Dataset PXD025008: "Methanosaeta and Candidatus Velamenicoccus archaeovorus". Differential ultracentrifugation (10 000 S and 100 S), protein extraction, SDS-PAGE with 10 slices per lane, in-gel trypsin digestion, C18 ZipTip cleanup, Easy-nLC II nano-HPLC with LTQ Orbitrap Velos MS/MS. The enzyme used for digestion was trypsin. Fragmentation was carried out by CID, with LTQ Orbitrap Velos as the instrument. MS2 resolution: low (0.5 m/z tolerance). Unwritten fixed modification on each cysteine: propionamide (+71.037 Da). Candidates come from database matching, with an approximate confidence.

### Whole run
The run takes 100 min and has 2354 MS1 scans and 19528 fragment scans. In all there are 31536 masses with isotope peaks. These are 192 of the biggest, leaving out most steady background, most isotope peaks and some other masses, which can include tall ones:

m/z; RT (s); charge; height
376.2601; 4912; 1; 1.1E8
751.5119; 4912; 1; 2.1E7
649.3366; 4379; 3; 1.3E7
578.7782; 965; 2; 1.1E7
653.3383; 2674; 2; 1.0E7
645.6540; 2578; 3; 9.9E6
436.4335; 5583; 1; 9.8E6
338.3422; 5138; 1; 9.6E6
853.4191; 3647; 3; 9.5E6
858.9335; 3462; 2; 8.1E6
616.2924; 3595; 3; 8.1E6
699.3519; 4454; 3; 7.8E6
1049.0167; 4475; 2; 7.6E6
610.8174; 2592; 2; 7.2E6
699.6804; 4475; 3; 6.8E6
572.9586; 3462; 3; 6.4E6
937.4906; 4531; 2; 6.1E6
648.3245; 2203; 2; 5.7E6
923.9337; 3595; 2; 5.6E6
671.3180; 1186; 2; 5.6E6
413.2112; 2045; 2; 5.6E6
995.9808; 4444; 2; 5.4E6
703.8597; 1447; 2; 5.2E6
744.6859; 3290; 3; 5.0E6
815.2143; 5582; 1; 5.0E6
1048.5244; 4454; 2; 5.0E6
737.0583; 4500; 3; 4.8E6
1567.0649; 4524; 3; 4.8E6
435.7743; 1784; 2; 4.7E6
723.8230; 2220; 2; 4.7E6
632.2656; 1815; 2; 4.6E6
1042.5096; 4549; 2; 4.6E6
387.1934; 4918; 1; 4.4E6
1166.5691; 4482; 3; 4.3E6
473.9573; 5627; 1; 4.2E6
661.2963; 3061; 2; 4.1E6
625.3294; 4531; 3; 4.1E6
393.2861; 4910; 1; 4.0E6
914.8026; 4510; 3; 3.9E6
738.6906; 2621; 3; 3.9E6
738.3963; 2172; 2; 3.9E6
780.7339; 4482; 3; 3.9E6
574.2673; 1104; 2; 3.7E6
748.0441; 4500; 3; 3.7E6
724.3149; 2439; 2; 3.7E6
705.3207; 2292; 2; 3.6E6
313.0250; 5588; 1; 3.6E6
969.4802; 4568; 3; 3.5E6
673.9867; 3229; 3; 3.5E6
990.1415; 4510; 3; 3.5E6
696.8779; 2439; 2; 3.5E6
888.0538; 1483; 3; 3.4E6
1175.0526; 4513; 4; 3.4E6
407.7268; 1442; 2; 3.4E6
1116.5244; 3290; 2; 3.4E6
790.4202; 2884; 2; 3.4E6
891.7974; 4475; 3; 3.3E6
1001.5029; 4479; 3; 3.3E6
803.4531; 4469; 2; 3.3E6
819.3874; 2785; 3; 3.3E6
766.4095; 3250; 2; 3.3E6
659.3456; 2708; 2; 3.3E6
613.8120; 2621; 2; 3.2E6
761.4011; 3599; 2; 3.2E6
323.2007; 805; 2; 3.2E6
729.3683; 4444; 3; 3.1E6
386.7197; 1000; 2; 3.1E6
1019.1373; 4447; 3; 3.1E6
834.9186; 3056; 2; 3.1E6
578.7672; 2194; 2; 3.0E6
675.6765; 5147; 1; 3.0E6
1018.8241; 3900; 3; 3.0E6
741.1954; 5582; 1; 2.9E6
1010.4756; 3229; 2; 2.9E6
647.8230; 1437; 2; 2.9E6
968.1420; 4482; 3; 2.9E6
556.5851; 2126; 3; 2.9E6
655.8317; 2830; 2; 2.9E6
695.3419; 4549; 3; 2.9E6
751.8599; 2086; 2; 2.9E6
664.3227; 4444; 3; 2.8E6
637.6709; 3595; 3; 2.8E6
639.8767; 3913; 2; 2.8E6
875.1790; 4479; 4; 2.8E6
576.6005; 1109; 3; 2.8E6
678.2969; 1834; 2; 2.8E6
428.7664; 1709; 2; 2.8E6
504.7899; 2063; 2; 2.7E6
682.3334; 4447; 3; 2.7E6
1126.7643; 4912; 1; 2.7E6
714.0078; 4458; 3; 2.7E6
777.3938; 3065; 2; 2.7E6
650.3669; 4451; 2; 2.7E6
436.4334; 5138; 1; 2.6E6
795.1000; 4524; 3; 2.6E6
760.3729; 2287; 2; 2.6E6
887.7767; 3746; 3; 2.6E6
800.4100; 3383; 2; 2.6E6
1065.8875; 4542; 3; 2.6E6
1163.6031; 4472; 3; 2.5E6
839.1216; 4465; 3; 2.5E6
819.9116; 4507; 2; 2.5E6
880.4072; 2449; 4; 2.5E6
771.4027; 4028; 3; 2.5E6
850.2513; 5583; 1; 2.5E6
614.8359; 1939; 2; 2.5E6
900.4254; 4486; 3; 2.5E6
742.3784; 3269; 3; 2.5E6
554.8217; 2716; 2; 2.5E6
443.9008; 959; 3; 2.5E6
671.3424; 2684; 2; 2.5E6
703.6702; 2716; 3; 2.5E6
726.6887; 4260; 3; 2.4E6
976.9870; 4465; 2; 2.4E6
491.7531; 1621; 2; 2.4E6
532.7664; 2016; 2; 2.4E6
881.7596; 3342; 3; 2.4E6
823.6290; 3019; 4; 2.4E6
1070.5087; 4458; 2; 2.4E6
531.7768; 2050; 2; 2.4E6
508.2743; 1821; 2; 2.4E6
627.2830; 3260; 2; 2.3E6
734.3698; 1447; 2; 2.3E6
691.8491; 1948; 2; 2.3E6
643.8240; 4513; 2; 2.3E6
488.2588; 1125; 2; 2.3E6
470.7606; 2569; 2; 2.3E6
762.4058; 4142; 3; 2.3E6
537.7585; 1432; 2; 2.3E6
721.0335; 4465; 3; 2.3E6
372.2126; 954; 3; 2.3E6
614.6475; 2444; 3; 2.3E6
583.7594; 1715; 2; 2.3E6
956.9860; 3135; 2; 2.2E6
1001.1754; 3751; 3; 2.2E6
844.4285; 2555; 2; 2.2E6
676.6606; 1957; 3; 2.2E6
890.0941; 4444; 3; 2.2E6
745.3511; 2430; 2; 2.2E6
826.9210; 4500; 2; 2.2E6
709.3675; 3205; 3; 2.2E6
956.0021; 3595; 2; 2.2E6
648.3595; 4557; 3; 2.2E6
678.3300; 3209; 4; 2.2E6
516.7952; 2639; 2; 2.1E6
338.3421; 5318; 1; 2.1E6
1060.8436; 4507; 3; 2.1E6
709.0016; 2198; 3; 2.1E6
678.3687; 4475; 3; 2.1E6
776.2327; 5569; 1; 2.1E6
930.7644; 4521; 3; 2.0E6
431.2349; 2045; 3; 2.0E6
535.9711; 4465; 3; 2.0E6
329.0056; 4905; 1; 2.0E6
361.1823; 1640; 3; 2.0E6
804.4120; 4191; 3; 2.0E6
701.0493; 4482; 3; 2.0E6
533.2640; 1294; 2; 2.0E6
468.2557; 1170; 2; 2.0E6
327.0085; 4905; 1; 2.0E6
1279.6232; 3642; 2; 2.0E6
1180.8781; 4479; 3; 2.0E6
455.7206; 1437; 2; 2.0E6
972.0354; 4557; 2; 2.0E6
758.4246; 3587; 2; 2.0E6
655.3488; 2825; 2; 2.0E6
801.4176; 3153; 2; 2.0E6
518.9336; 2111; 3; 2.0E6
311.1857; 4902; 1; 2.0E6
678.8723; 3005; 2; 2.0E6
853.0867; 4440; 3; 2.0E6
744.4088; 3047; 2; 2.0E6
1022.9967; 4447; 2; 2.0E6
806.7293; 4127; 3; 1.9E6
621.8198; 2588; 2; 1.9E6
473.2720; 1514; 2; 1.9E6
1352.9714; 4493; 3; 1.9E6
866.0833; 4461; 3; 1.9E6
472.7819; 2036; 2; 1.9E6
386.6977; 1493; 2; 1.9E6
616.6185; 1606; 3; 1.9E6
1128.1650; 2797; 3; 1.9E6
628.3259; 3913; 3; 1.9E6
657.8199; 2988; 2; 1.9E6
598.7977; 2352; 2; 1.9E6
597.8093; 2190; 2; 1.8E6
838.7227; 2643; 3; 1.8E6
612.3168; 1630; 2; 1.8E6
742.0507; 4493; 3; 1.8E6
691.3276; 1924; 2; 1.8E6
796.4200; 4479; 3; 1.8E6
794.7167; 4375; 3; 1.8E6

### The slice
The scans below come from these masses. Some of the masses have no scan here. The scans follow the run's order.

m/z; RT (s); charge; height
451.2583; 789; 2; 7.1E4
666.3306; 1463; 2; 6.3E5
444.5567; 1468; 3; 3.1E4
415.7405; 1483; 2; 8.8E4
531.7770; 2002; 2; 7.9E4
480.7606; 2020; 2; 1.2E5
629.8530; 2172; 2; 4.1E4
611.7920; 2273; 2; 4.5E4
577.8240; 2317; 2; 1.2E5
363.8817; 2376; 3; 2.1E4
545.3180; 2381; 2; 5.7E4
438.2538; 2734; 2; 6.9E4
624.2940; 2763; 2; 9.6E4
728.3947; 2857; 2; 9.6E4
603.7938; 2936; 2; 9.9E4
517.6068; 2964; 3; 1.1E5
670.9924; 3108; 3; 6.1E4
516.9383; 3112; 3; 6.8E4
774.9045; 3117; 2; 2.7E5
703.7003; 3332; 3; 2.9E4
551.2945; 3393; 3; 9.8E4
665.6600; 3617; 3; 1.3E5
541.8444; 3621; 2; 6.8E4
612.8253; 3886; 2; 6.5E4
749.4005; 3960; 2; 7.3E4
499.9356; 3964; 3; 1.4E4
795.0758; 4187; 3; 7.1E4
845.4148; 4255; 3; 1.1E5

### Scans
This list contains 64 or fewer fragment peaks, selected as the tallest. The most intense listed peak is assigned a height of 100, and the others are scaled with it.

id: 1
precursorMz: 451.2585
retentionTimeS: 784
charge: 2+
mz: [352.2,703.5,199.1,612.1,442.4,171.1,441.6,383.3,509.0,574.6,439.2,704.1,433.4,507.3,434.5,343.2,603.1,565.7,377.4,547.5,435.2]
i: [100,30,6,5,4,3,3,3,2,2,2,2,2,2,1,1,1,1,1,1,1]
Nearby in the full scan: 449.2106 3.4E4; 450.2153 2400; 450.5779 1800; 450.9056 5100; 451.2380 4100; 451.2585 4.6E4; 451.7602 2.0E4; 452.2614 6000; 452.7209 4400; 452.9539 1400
Annotated peaks: 703.5 [y7], 352.2 [y7^2], 199.1 [b2 +VV], 171.1 [a2], 442.4 [p-18^2]
Plausible peptides:
1) VVPVTSGSR - medium, 65%

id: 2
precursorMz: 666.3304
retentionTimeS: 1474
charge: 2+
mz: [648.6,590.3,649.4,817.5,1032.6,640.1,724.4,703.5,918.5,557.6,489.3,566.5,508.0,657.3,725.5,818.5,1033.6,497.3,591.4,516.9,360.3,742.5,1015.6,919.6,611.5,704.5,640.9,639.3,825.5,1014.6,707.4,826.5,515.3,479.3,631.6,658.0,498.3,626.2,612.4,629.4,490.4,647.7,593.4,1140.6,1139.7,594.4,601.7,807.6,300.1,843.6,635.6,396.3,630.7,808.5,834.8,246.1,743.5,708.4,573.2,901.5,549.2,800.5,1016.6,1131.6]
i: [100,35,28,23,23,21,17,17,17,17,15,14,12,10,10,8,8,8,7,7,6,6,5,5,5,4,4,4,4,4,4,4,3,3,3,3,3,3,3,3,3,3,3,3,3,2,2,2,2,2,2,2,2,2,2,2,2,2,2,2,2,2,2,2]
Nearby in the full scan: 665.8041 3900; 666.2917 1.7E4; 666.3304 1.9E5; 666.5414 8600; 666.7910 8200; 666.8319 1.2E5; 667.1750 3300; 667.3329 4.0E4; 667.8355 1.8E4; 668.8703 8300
Annotated peaks: 246.1 [y2 +AR], 360.3 [y3 +N], 489.3 [y4 +E], 590.3 [y5 +T], 703.5 [y6 +L], 817.5 [y7 +N], 918.5 [y8 +T], 1032.6 [y9 +N], 516.9 [y9^2], 566.5 [y10^2 +V], 300.1 [b3 +EAV], 515.3 [b5 +NT], 629.4 [b6 +N], 742.5 [b7 +L], 843.6 [b8 +T], 800.5 [y7-17], 901.5 [y8-17], 1014.6 [y9-18], 1015.6 [y9-17], 508.0 [y9-18^2], 557.6 [y10-18^2], 396.3 [b4-18], 497.3 [b5-18], 611.5 [b6-18], 724.4 [b7-18], 825.5 [b8-18], 1139.7 [b11-18], 1140.6 [b11-17], 657.3 [p-18^2], 490.4 [y4 M+1], 591.4 [y5 M+1], 704.5 [y6 M+1], 725.5 [b7-18 M+1], 743.5 [b7 M+1], 818.5 [y7 M+1], 919.6 [y8 M+1], 1016.6 [y9-17 M+1], 1033.6 [y9 M+1]
Plausible peptides:
1) EAVNTNLTENAR - high, 99%

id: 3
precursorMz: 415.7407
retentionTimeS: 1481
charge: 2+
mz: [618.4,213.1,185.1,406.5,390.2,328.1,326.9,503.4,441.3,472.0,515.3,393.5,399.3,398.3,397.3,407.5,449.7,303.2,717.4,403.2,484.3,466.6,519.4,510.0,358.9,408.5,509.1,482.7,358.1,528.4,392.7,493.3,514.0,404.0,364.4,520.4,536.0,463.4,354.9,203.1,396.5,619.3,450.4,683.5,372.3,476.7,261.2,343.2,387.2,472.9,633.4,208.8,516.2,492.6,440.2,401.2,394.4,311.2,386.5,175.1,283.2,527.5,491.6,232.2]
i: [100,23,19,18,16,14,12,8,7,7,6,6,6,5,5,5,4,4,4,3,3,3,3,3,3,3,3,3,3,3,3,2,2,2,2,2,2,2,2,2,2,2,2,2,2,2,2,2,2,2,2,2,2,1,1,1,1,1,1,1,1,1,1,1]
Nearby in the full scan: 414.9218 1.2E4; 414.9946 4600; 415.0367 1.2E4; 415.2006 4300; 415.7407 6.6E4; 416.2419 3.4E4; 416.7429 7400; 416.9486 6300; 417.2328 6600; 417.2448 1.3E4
Annotated peaks: 303.2 [y3 +AGR], 390.2 [y4 +S], 503.4 [y5 +I], 618.4 [y6 +D], 717.4 [y7 +V], 213.1 [b2 +IV], 328.1 [b3 +D], 441.3 [b4 +I], 528.4 [b5 +S], 185.1 [a2], 406.5 [p-18^2], 619.3 [y6 M+1]
Plausible peptides:
1) IVDISAGR - high, 99%

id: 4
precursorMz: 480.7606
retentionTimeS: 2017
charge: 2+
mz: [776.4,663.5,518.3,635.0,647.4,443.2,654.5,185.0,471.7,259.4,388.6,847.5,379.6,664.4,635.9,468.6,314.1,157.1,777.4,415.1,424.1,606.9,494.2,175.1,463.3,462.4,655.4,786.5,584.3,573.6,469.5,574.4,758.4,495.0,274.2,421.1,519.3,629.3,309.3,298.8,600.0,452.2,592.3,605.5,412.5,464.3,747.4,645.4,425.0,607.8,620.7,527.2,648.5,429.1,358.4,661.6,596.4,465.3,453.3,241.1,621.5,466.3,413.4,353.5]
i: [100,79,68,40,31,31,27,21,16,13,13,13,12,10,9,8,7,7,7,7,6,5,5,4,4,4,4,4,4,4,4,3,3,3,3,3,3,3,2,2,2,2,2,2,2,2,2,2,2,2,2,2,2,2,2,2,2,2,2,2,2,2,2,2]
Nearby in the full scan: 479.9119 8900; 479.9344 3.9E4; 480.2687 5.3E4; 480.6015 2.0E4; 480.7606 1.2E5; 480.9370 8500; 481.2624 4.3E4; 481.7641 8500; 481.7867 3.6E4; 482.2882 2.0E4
Annotated peaks: 175.1 [y1 +R], 274.2 [y2 +V], 421.1 [y3 +F], 518.3 [y4 +P], 647.4 [y5 +E], 776.4 [y6 +E], 388.6 [y6^2], 847.5 [y7 +A], 185.0 [b2 +LA], 314.1 [b3 +E], 443.2 [b4 +E], 786.5 [b7 +PFV], 629.3 [y5-18], 379.6 [y6-18^2], 471.7 [p-18^2], 519.3 [y4 M+1], 648.5 [y5 M+1], 777.4 [y6 M+1]
Plausible peptides:
1) LAEEPFVR - high, 99%

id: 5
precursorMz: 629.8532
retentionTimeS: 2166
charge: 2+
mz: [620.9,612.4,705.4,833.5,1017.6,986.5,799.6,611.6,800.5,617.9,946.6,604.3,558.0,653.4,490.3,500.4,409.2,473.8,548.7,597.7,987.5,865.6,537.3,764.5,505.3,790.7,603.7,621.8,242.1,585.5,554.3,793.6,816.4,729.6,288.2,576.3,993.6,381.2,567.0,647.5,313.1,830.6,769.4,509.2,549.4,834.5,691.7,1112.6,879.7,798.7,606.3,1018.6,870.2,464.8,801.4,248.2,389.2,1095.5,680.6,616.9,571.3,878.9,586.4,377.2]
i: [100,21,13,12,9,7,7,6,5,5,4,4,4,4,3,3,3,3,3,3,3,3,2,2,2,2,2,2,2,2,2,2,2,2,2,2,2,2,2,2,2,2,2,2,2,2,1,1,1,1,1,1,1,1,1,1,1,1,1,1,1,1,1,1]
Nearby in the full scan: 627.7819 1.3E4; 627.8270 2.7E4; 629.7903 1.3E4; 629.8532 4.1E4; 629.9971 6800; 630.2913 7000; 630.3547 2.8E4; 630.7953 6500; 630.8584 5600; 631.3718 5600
Annotated peaks: 490.3 [y4], 604.3 [y5 +N], 705.4 [y6 +T], 833.5 [y7 +Q], 946.6 [y8 +L], 473.8 [y8^2], 1017.6 [y9 +A], 242.1 [b2 +QL], 554.3 [b5 +ALQ], 409.2 [b4-17], 537.3 [b5-17], 865.6 [b8-17], 620.9 [p-18^2], 834.5 [y7 M+1], 1018.6 [y9 M+1]
Plausible peptides:
1) QLALQTNLETK - high, 99%

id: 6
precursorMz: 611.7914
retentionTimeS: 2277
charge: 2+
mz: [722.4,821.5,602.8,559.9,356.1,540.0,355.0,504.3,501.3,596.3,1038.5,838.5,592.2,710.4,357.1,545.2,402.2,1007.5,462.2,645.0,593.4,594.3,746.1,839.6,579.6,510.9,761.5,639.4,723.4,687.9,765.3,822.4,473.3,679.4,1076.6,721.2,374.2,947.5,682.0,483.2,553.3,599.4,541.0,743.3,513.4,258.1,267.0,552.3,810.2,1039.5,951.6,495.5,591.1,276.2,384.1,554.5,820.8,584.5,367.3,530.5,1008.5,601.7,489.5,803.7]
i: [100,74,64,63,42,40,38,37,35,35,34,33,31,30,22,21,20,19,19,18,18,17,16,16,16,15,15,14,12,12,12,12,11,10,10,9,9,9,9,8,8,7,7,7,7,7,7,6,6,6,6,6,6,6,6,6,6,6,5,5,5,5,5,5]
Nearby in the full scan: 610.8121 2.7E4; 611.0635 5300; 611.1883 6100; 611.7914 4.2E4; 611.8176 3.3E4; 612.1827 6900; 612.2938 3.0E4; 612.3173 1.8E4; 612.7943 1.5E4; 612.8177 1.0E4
Annotated peaks: 276.2 [y2 +EK], 462.2 [y4 +GE], 722.4 [y6 +LM(+15.99)], 821.5 [y7 +V], 1007.5 [y8 +W], 504.3 [y8^2], 540.0 [y9^2 +A], 402.2 [b4], 501.3 [b5 +V], 761.5 [b7 +LM(+15.99)], 947.5 [b9 +GE], 1076.6 [b10 +E], 258.1 [y2-18], 384.1 [b4-18], 483.2 [b5-18], 596.3 [b6-18], 743.3 [b7-18], 374.2 [a4], 473.3 [a5], 602.8 [p-18^2], 723.4 [y6 M+1], 822.4 [y7 M+1], 1008.5 [y8 M+1]
Plausible peptides:
1) SGAWVLM(+15.99)GEEK - high, 99%

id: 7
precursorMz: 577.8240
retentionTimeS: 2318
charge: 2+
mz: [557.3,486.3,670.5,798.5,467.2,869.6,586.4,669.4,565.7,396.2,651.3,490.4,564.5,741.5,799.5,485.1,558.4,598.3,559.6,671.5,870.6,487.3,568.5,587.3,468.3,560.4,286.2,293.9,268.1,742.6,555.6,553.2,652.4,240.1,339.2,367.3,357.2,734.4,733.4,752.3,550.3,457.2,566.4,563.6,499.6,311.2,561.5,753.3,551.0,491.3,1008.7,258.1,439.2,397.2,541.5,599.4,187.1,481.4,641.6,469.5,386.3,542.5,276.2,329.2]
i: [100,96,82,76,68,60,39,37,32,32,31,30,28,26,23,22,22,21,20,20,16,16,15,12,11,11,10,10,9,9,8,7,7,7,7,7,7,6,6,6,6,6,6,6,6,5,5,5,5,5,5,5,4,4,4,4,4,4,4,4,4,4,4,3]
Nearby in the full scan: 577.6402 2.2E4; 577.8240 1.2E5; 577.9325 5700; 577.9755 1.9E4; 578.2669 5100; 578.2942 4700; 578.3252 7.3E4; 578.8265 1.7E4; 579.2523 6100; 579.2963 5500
Annotated peaks: 276.2 [y2 +EK], 486.3 [y4 +PI], 557.3 [y5 +A], 670.5 [y6 +L], 741.5 [y7 +A], 798.5 [y8 +G], 869.6 [y9 +A], 485.1 [y10^2 +V], 187.1 [b2 +EG], 286.2 [b3 +V], 357.2 [b4 +A], 598.3 [b7 +GAL], 669.4 [b8 +A], 268.1 [b3-18], 339.2 [b4-18], 396.2 [b5-18], 467.2 [b6-18], 651.3 [b8-18], 329.2 [a4], 386.3 [a5], 487.3 [y4 M+1], 558.4 [y5 M+1], 599.4 [b7 M+1], 671.5 [y6 M+1], 742.6 [y7 M+1], 799.5 [y8 M+1], 870.6 [y9 M+1]
Plausible peptides:
1) EGVAGALAPIEK - high, 99%

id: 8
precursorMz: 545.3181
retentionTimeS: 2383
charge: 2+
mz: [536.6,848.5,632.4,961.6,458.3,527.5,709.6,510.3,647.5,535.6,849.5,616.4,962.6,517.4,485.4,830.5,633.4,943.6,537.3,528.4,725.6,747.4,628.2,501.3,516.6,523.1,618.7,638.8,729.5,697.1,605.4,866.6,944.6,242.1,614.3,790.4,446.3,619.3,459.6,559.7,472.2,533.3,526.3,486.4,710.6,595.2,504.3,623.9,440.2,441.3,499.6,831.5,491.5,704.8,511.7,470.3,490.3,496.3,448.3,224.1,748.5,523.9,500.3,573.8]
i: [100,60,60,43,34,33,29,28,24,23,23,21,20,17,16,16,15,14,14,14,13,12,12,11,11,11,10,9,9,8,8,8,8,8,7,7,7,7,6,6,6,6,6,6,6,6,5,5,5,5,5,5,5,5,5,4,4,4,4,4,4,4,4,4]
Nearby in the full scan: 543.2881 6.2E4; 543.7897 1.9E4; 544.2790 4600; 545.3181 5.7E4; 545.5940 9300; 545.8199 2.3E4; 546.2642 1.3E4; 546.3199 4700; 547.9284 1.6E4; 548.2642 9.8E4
Annotated peaks: 485.4 [y4], 632.4 [y5 +F], 747.4 [y6 +D], 848.5 [y7 +T], 961.6 [y8 +L], 458.3 [b4], 605.4 [b5 +F], 830.5 [b7 +PQ], 943.6 [b8 +L], 440.2 [b4-18], 536.6 [p-18^2], 486.4 [y4 M+1], 633.4 [y5 M+1], 748.5 [y6 M+1], 849.5 [y7 M+1], 962.6 [y8 M+1]
Plausible peptides:
1) KLTDFPQLK - high, 99%

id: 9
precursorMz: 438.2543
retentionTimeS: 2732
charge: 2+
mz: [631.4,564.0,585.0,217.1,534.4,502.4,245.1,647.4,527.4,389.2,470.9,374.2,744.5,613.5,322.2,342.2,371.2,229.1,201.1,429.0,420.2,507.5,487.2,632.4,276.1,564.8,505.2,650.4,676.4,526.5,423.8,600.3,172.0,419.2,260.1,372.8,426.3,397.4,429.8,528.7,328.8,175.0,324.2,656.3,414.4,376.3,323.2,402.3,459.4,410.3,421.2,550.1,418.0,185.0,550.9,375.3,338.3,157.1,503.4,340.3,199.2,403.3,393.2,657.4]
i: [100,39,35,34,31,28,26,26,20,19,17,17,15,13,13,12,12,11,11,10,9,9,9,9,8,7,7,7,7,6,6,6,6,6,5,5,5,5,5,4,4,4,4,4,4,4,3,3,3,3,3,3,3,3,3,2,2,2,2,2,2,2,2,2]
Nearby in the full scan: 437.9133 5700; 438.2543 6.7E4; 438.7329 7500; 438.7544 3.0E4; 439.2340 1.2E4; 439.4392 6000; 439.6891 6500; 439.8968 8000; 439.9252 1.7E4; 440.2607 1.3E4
Annotated peaks: 175.0 [y1 +R], 276.1 [y2 +T], 389.2 [y3 +L], 502.4 [y4 +I], 631.4 [y5 +E], 744.5 [y6 +L], 245.1 [b2 +ML], 374.2 [b3 +E], 487.2 [b4 +I], 600.3 [b5 +L], 157.1 [y1-18], 371.2 [y3-18], 217.1 [a2], 375.3 [b3 M+1], 503.4 [y4 M+1], 632.4 [y5 M+1]
Plausible peptides:
1) MLEILTR - high, 99%

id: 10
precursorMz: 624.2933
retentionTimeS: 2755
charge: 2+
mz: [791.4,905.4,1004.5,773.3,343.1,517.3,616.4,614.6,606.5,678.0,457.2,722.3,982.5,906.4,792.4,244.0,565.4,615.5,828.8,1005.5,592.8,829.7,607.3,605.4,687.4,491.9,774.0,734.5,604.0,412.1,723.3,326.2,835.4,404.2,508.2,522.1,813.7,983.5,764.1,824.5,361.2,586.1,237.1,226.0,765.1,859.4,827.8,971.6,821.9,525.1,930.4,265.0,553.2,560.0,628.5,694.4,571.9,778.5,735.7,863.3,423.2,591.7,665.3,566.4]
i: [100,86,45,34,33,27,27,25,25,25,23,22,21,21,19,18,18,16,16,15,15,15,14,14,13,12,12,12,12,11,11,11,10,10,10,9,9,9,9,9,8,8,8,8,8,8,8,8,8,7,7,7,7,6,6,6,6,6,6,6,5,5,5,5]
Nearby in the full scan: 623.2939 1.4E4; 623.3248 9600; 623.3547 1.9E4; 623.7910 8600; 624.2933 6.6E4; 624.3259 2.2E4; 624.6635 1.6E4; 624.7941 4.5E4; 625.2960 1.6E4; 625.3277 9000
Annotated peaks: 361.2 [y3 +EGR], 508.2 [y4 +F], 694.4 [y5 +W], 791.4 [y6 +P], 905.4 [y7 +N], 1004.5 [y8 +V], 244.0 [b2 +NE], 343.1 [b3 +V], 457.2 [b4 +N], 226.0 [b2-18], 326.2 [b3-17], 722.3 [b6-18], 859.4 [a7], 792.4 [y6 M+1], 906.4 [y7 M+1], 1005.5 [y8 M+1]
Plausible peptides:
1) NEVNPWFEGR - high, 99%

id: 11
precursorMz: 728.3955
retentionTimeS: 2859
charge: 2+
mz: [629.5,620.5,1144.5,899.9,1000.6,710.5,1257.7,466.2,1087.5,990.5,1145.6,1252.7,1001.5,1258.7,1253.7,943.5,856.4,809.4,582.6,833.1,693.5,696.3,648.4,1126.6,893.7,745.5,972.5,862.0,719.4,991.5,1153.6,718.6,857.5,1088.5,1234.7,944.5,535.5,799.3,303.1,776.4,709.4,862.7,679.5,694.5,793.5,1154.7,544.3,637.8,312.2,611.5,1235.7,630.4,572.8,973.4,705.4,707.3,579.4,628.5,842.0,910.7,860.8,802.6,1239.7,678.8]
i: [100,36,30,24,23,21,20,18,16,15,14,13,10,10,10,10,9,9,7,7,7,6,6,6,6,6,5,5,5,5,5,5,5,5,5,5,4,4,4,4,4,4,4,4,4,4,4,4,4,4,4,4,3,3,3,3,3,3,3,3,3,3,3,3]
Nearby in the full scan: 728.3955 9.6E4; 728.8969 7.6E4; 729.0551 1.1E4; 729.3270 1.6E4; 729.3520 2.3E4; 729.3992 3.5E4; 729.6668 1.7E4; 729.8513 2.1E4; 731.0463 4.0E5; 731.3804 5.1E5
Annotated peaks: 303.1 [y3 +VGK], 466.2 [y4 +Y], 579.4 [y5 +I], 693.5 [y6 +N], 856.4 [y7 +Y], 943.5 [y8 +S], 1000.6 [y9 +G], 1087.5 [y10 +S], 544.3 [y10^2], 1144.5 [y11 +G], 572.8 [y11^2], 1257.7 [y12 +L], 629.5 [y12^2], 678.8 [y13^2 +V], 312.2 [b3 +VVL], 990.5 [b10], 1153.6 [b11 +Y], 1252.7 [b12 +V], 1126.6 [y11-18], 1239.7 [y12-18], 620.5 [y12-18^2], 972.5 [b10-18], 1234.7 [b12-18], 719.4 [p-18^2], 694.5 [y6 M+1], 857.5 [y7 M+1], 944.5 [y8 M+1], 991.5 [b10 M+1], 1001.5 [y9 M+1], 1088.5 [y10 M+1], 1145.6 [y11 M+1], 1154.7 [b11 M+1], 1253.7 [b12 M+1], 1258.7 [y12 M+1]
Plausible peptides:
1) VVLGSGSYNIYVGK - high, 99%

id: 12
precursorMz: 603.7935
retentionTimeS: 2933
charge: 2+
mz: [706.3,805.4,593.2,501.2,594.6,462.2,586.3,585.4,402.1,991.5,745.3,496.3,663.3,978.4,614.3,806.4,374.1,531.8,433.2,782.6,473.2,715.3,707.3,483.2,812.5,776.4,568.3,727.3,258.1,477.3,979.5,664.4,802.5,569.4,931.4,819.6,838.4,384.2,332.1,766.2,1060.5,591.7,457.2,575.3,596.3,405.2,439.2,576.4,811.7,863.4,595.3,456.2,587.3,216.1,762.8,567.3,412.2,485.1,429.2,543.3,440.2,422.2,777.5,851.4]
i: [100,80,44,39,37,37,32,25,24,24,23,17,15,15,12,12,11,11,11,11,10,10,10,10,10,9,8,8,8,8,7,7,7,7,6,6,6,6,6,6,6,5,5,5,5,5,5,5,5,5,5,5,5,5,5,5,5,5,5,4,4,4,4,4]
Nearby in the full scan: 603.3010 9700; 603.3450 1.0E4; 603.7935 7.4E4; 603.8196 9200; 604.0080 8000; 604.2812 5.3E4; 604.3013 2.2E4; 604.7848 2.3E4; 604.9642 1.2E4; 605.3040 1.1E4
Relative to scan 6, the neutral mass is about 16.00 Da lighter. Shared peaks include scan 6's b4, b5 and y4. Shifted by that mass: scan 6's b7 to 745.3, b9 to 931.4, b10 to 1060.5, y6 to 706.3, y7 to 805.4.
Annotated peaks: 405.2 [y3 +EEK], 462.2 [y4 +G], 593.2 [y5 +M], 706.3 [y6 +L], 805.4 [y7 +V], 991.5 [y8 +W], 496.3 [y8^2], 531.8 [y9^2 +A], 216.1 [b3 +SGA], 402.1 [b4 +W], 501.2 [b5 +V], 614.3 [b6 +L], 745.3 [b7 +M], 802.5 [b8 +G], 931.4 [b9 +E], 1060.5 [b10 +E], 258.1 [y2-18], 575.3 [y5-18], 384.2 [b4-18], 483.2 [b5-18], 596.3 [b6-18], 727.3 [b7-18], 374.1 [a4], 473.2 [a5], 586.3 [a6], 594.6 [p-18^2], 707.3 [y6 M+1], 806.4 [y7 M+1]
Plausible peptides:
1) SGAWVLMGEEK - high, 99%

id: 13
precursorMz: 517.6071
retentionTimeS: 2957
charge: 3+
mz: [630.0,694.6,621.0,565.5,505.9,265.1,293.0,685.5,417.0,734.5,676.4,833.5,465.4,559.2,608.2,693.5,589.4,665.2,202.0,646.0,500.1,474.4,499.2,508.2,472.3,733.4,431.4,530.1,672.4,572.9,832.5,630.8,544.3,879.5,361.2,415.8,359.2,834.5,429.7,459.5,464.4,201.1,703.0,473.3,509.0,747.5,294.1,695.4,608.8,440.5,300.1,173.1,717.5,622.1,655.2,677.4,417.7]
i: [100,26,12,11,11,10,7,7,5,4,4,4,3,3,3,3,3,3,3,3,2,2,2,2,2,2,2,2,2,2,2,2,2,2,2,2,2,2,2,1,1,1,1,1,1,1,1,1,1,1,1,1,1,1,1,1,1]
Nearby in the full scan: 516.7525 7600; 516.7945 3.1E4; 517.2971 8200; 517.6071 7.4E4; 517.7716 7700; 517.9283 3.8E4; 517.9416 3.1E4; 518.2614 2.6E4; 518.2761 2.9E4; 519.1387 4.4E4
Annotated peaks: 474.4 [y4], 589.4 [y5 +D], 465.4 [y8^2 +VLK], 565.5 [y10^2 +AE], 630.0 [y11^2 +E], 694.6 [y12^2 +E], 293.0 [b2 +YE], 621.0 [y11-18^2], 685.5 [y12-18^2], 265.1 [a2]
Plausible peptides:
1) YEEAEVLKDISVR - high, 99%

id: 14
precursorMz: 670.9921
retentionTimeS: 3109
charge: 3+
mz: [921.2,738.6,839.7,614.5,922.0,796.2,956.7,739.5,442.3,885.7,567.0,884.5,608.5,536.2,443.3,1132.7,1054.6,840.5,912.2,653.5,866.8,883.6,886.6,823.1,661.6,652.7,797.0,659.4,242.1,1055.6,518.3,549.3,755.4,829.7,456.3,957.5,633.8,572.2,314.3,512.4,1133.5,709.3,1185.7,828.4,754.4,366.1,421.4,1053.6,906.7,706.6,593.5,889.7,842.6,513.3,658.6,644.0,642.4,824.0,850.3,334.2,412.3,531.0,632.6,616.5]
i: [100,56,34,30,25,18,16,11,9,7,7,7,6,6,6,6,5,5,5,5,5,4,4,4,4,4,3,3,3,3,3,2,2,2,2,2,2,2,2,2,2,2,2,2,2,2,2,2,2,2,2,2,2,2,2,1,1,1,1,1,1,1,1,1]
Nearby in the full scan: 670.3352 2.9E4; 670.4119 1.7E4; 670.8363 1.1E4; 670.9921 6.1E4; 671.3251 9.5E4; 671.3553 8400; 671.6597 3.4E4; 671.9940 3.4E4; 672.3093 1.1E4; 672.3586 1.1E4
Annotated peaks: 1132.7 [y9], 567.0 [y9^2], 738.6 [y12^2 +PFV], 796.2 [y13^2 +D], 839.7 [y14^2 +S], 921.2 [y15^2 +Y], 614.5 [y15^3], 956.7 [y16^2 +A], 536.2 [b5], 242.1 [y2-18], 1133.5 [y9 M+1]
Plausible peptides:
1) VAYSDPFVPSFEHM(+15.99)QLK - high, 99%

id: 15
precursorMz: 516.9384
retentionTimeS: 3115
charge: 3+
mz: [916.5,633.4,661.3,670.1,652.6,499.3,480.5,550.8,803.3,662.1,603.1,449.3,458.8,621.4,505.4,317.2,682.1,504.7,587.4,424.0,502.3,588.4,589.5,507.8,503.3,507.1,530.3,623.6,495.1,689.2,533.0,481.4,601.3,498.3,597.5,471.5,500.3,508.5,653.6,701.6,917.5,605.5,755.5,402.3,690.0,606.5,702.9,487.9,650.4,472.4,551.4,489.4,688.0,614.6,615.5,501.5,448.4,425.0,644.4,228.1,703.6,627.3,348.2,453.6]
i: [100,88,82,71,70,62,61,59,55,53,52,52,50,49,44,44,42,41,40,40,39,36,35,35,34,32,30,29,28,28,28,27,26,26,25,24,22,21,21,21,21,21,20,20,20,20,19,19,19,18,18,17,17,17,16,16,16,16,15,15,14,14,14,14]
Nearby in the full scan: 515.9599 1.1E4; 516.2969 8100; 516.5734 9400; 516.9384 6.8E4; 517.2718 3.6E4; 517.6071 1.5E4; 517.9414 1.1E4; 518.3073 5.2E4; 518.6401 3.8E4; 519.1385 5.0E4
Annotated peaks: 348.2 [y3 +NSK], 449.3 [y4 +T], 633.4 [y6 +IA], 597.5 [y12^2], 661.3 [y14^2 +GA], 228.1 [b2 +NL], 803.3 [b9], 916.5 [b10 +L], 458.8 [b10^2], 550.8 [b12^2 +IA], 601.3 [b13^2 +T], 402.3 [y8^2 or b9^2], 917.5 [b10 M+1]
Plausible peptides:
1) NLGAFGDAGLIATNSK - high, 99%

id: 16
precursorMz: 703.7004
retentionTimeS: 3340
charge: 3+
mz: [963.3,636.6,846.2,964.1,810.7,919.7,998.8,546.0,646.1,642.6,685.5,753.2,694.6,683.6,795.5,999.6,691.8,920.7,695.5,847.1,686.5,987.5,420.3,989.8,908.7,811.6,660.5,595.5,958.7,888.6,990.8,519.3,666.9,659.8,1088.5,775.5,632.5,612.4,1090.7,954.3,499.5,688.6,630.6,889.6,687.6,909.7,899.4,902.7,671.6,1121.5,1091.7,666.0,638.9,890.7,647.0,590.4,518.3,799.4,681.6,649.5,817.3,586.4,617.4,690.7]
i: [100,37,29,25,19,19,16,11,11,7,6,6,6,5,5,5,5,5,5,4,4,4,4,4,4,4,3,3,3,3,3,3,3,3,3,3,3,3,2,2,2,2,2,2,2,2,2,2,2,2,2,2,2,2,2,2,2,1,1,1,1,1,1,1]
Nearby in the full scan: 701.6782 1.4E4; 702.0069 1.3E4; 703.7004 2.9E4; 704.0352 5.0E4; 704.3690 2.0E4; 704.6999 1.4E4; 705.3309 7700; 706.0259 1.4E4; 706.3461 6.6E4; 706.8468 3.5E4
Annotated peaks: 1090.7 [y10], 546.0 [y10^2], 595.5 [y11^2 +V], 646.1 [y12^2 +T], 753.2 [y14^2 +DV], 810.7 [y15^2 +D], 846.2 [y16^2 +A], 919.7 [y17^2 +F], 963.3 [y18^2 +S], 998.8 [y19^2 +A], 636.6 [y18-18^3 or y12-18^2], 1091.7 [y10 M+1]
Plausible peptides:
1) IASFADDVTVPADKGFLSQK - fairly high, 95%

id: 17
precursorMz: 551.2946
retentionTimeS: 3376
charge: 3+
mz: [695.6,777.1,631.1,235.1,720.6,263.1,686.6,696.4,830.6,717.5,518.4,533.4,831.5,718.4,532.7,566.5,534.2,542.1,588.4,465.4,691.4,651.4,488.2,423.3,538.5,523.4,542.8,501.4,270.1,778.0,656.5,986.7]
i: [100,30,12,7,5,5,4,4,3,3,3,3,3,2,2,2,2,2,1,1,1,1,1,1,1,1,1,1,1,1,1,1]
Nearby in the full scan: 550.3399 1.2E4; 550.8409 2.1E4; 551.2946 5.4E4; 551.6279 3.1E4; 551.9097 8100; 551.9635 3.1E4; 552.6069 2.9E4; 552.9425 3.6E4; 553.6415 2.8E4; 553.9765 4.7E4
Annotated peaks: 631.1 [y10^2], 695.6 [y11^2 +E], 777.1 [y12^2 +Y], 518.4 [y12^3], 263.1 [b2 +VY], 686.6 [y11-18^2], 235.1 [a2]
Plausible peptides:
1) VYEERPNILDYIK - high, 99%

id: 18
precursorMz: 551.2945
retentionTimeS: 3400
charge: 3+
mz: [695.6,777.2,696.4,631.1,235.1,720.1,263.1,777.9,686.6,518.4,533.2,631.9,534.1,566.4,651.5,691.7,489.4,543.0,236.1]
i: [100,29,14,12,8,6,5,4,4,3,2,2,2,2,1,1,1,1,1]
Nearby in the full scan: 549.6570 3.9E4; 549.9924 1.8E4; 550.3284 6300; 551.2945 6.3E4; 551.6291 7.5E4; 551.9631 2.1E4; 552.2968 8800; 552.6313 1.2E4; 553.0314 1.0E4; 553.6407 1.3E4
The same precursor as scan 17 and at about the same time. The peaks in common include that scan's b2, y10^2, y11^2, y12^2 and y12^3.
Annotated peaks: 631.1 [y10^2], 695.6 [y11^2 +E], 777.2 [y12^2 +Y], 518.4 [y12^3], 263.1 [b2 +VY], 686.6 [y11-18^2], 235.1 [a2]
Plausible peptides:
1) VYEERPNILDYIK - high, 99%

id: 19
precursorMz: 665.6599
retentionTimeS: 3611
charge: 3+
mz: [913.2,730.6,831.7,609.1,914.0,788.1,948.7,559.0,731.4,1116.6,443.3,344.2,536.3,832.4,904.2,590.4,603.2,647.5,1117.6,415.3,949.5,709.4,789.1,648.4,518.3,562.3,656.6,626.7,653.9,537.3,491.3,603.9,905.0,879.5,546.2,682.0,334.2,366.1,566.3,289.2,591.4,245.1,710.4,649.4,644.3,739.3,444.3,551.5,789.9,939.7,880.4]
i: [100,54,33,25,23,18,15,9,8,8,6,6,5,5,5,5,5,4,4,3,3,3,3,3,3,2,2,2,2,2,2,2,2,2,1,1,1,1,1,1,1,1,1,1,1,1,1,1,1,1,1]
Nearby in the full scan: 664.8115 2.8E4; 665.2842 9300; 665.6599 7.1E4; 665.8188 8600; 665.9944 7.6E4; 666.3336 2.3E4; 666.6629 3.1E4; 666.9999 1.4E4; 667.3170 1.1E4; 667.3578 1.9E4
Relative to scan 14, this peptide measures about 16.00 Da lighter. Shared peaks include that scan's b5. Shifted by that mass, divided by the ion's charge: scan 14's y9 to 1116.6, y9^2 to 559.0, y12^2 to 730.6, y13^2 to 788.1, y14^2 to 831.7.
Annotated peaks: 1116.6 [y9], 559.0 [y9^2], 730.6 [y12^2 +PFV], 788.1 [y13^2 +D], 831.7 [y14^2 +S], 913.2 [y15^2 +Y], 609.1 [y15^3], 948.7 [y16^2 +A], 536.3 [b5], 518.3 [b5-18], 537.3 [b5 M+1], 1117.6 [y9 M+1]
Plausible peptides:
1) VAYSDPFVPSFEHMQLK - high, 99%

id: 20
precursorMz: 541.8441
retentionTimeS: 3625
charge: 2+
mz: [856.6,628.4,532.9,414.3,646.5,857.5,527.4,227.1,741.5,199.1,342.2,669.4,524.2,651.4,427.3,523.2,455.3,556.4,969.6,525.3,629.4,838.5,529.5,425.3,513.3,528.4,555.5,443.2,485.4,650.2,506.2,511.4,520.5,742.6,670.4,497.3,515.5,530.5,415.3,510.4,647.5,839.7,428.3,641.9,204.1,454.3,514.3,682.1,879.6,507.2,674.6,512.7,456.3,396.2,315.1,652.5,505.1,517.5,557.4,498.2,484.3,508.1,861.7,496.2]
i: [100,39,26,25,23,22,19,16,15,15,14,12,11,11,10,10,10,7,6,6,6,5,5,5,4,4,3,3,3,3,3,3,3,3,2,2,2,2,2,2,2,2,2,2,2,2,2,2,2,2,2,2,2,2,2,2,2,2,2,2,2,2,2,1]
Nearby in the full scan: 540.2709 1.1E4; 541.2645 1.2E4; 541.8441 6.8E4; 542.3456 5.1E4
Annotated peaks: 204.1 [y2 +GK], 414.3 [y4 +PI], 527.4 [y5 +I], 628.4 [y6 +T], 741.5 [y7 +L], 856.6 [y8 +D], 969.6 [y9 +L], 485.4 [y9^2], 227.1 [b2 +IL], 342.2 [b3 +D], 455.3 [b4 +L], 556.4 [b5 +T], 669.4 [b6 +I], 879.6 [b8 +PI], 510.4 [y5-17], 838.5 [y8-18], 651.4 [b6-18], 199.1 [a2], 427.3 [a4], 532.9 [p-18^2], 415.3 [y4 M+1], 456.3 [b4 M+1], 557.4 [b5 M+1], 629.4 [y6 M+1], 652.5 [b6-18 M+1], 670.4 [b6 M+1], 742.6 [y7 M+1], 839.7 [y8-18 M+1], 857.5 [y8 M+1]
Plausible peptides:
1) ILDLTIPIGK - high, 99%

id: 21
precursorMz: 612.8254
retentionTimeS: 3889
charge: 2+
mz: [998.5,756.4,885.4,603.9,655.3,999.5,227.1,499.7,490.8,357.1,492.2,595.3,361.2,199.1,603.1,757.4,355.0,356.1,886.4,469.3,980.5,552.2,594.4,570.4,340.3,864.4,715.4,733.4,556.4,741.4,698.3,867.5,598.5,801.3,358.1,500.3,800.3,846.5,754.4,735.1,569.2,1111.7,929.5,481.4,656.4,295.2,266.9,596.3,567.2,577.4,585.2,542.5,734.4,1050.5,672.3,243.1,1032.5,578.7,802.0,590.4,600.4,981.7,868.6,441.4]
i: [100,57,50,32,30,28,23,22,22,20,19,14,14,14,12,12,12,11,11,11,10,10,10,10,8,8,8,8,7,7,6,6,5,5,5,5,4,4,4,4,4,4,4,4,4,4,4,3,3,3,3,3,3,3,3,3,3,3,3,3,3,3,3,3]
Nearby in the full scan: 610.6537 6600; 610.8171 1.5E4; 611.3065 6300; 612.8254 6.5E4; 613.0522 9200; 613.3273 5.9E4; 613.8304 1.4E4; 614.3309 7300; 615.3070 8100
Annotated peaks: 361.2 [y2 +WR], 492.2 [y3 +M], 655.3 [y4 +Y], 756.4 [y5 +T], 885.4 [y6 +E], 998.5 [y7 +L], 499.7 [y7^2], 556.4 [y8^2 +L], 227.1 [b2 +LL], 340.3 [b3 +L], 469.3 [b4 +E], 570.4 [b5 +T], 733.4 [b6 +Y], 864.4 [b7 +M], 1050.5 [b8 +W], 867.5 [y6-18], 980.5 [y7-18], 490.8 [y7-18^2], 715.4 [b6-18], 846.5 [b7-18], 1032.5 [b8-18], 199.1 [a2], 603.9 [p-18^2], 656.4 [y4 M+1], 734.4 [b6 M+1], 757.4 [y5 M+1], 868.6 [y6-18 M+1], 886.4 [y6 M+1], 981.7 [y7-18 M+1], 999.5 [y7 M+1]
Plausible peptides:
1) LLLETYMWR - high, 99%

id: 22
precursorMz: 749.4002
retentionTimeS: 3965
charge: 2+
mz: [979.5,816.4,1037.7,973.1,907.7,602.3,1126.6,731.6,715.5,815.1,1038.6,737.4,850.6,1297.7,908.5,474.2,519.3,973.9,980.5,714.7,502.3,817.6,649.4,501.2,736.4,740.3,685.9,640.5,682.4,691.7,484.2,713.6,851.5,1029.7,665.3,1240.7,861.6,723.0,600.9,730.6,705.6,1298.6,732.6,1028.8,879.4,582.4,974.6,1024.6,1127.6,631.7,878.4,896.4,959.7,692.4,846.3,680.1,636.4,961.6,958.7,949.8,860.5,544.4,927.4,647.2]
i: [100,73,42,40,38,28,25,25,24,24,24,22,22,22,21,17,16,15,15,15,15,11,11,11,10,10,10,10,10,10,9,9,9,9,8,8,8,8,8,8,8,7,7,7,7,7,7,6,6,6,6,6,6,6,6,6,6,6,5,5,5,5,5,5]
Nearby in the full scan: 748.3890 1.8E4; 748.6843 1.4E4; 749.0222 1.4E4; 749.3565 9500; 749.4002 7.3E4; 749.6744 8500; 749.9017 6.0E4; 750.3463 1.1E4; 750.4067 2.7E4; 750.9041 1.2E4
Annotated peaks: 474.2 [y4], 602.3 [y5 +Q], 715.5 [y6 +I], 816.4 [y7 +T], 979.5 [y8 +Y], 1126.6 [y9 +F], 1240.7 [y10 +N], 1297.7 [y11 +G], 649.4 [y11^2], 519.3 [b5], 682.4 [b6 +Y], 896.4 [b8 +TI], 1024.6 [b9 +Q], 961.6 [y8-18], 501.2 [b5-18], 502.3 [b5-17], 665.3 [b6-17], 878.4 [b8-18], 879.4 [b8-17], 740.3 [p-18^2], 817.6 [y7 M+1], 980.5 [y8 M+1], 1127.6 [y9 M+1], 1298.6 [y11 M+1]
Plausible peptides:
1) SLGNFYTIQDVLK - high, 99%

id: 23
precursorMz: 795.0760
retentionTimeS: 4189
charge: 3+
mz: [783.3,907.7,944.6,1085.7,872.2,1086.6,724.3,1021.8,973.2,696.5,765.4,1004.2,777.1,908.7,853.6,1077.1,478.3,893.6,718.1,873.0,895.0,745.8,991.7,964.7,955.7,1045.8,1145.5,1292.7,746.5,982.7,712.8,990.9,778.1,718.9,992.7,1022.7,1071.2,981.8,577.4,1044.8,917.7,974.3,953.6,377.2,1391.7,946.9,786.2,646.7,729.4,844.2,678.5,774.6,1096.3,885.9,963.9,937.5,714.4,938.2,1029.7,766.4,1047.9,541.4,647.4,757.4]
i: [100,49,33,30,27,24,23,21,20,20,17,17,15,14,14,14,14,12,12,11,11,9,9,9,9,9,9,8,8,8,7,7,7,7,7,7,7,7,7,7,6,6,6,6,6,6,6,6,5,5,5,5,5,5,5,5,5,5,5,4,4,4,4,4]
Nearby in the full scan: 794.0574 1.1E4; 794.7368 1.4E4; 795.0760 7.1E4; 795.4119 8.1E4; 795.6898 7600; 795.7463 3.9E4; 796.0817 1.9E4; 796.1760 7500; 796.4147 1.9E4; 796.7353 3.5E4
Annotated peaks: 377.2 [y3 +TTR], 478.3 [y4 +T], 577.4 [y5 +V], 678.5 [y6 +T], 765.4 [y7 +S], 893.6 [y8 +Q], 955.7 [y18^2], 1145.5 [b12], 1292.7 [b13 +F], 1391.7 [b14 +V], 696.5 [b14^2], 745.8 [b15^2 +V], 853.6 [b17^2 +QS], 953.6 [b19^2 +TV], 1004.2 [b20^2 +T], 895.0 [b18-18^2], 944.6 [b19-18^2], 1045.8 [b21-18^2], 1096.3 [b22-18^2], 766.4 [y7 M+1]
Plausible peptides:
1) FAAIAEDAGADIFVVQSTVTTTR - high, 99%

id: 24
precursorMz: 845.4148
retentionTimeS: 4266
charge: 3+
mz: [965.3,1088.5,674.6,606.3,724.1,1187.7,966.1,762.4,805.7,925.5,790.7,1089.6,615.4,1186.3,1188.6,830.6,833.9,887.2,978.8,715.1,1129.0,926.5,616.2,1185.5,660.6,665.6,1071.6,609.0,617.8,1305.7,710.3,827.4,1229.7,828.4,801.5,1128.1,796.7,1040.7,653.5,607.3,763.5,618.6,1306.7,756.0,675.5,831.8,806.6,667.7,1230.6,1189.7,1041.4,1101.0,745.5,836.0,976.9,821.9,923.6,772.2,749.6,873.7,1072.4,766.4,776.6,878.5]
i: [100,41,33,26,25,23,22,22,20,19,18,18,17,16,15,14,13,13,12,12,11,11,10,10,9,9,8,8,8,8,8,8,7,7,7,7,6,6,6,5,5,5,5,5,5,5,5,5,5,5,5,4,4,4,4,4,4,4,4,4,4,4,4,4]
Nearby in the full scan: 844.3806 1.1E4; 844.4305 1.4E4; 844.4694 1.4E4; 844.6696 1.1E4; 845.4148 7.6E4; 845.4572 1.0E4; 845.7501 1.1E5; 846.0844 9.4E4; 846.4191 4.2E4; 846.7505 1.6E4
Annotated peaks: 606.3 [y5], 762.4 [y6 +R], 925.5 [y7 +Y], 1088.5 [y8 +Y], 1187.7 [y9 +V], 617.8 [b11^2], 674.6 [b12^2 +I], 724.1 [b13^2 +V], 805.7 [b14^2 +Y], 887.2 [b15^2 +Y], 965.3 [b16^2 +R], 1185.5 [b20^2], 790.7 [b20^3], 609.0 [b11-18^2], 665.6 [b12-18^2], 715.1 [y11^2 or b13-18^2], 607.3 [y5 M+1], 763.5 [y6 M+1], 926.5 [y7 M+1], 1089.6 [y8 M+1], 1188.6 [y9 M+1]
Plausible peptides:
1) VPFKFDDLGSQIVYYRPDNNF - fairly high, 90%

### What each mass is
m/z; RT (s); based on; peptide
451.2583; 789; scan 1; VVPVTSGSR (uncertain)
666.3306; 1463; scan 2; EAVNTNLTENAR
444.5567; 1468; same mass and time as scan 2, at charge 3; EAVNTNLTENAR
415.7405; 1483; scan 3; IVDISAGR
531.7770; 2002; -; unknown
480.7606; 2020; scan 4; LAEEPFVR
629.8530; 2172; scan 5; QLALQTNLETK
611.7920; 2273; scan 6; SGAWVLM(+15.99)GEEK
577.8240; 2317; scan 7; EGVAGALAPIEK
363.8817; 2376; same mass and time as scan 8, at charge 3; KLTDFPQLK
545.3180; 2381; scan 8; KLTDFPQLK
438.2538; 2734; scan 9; MLEILTR
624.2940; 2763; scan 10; NEVNPWFEGR
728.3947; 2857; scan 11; VVLGSGSYNIYVGK
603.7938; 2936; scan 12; SGAWVLMGEEK
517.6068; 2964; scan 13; YEEAEVLKDISVR
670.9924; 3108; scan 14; VAYSDPFVPSFEHM(+15.99)QLK
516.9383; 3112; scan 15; NLGAFGDAGLIATNSK
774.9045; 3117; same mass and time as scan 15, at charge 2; NLGAFGDAGLIATNSK
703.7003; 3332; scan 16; IASFADDVTVPADKGFLSQK
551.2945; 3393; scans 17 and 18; VYEERPNILDYIK
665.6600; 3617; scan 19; VAYSDPFVPSFEHMQLK
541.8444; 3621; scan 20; ILDLTIPIGK
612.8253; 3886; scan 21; LLLETYMWR
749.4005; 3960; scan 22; SLGNFYTIQDVLK
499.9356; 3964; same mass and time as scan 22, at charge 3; SLGNFYTIQDVLK
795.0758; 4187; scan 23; FAAIAEDAGADIFVVQSTVTTTR
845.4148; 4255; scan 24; VPFKFDDLGSQIVYYRPDNNF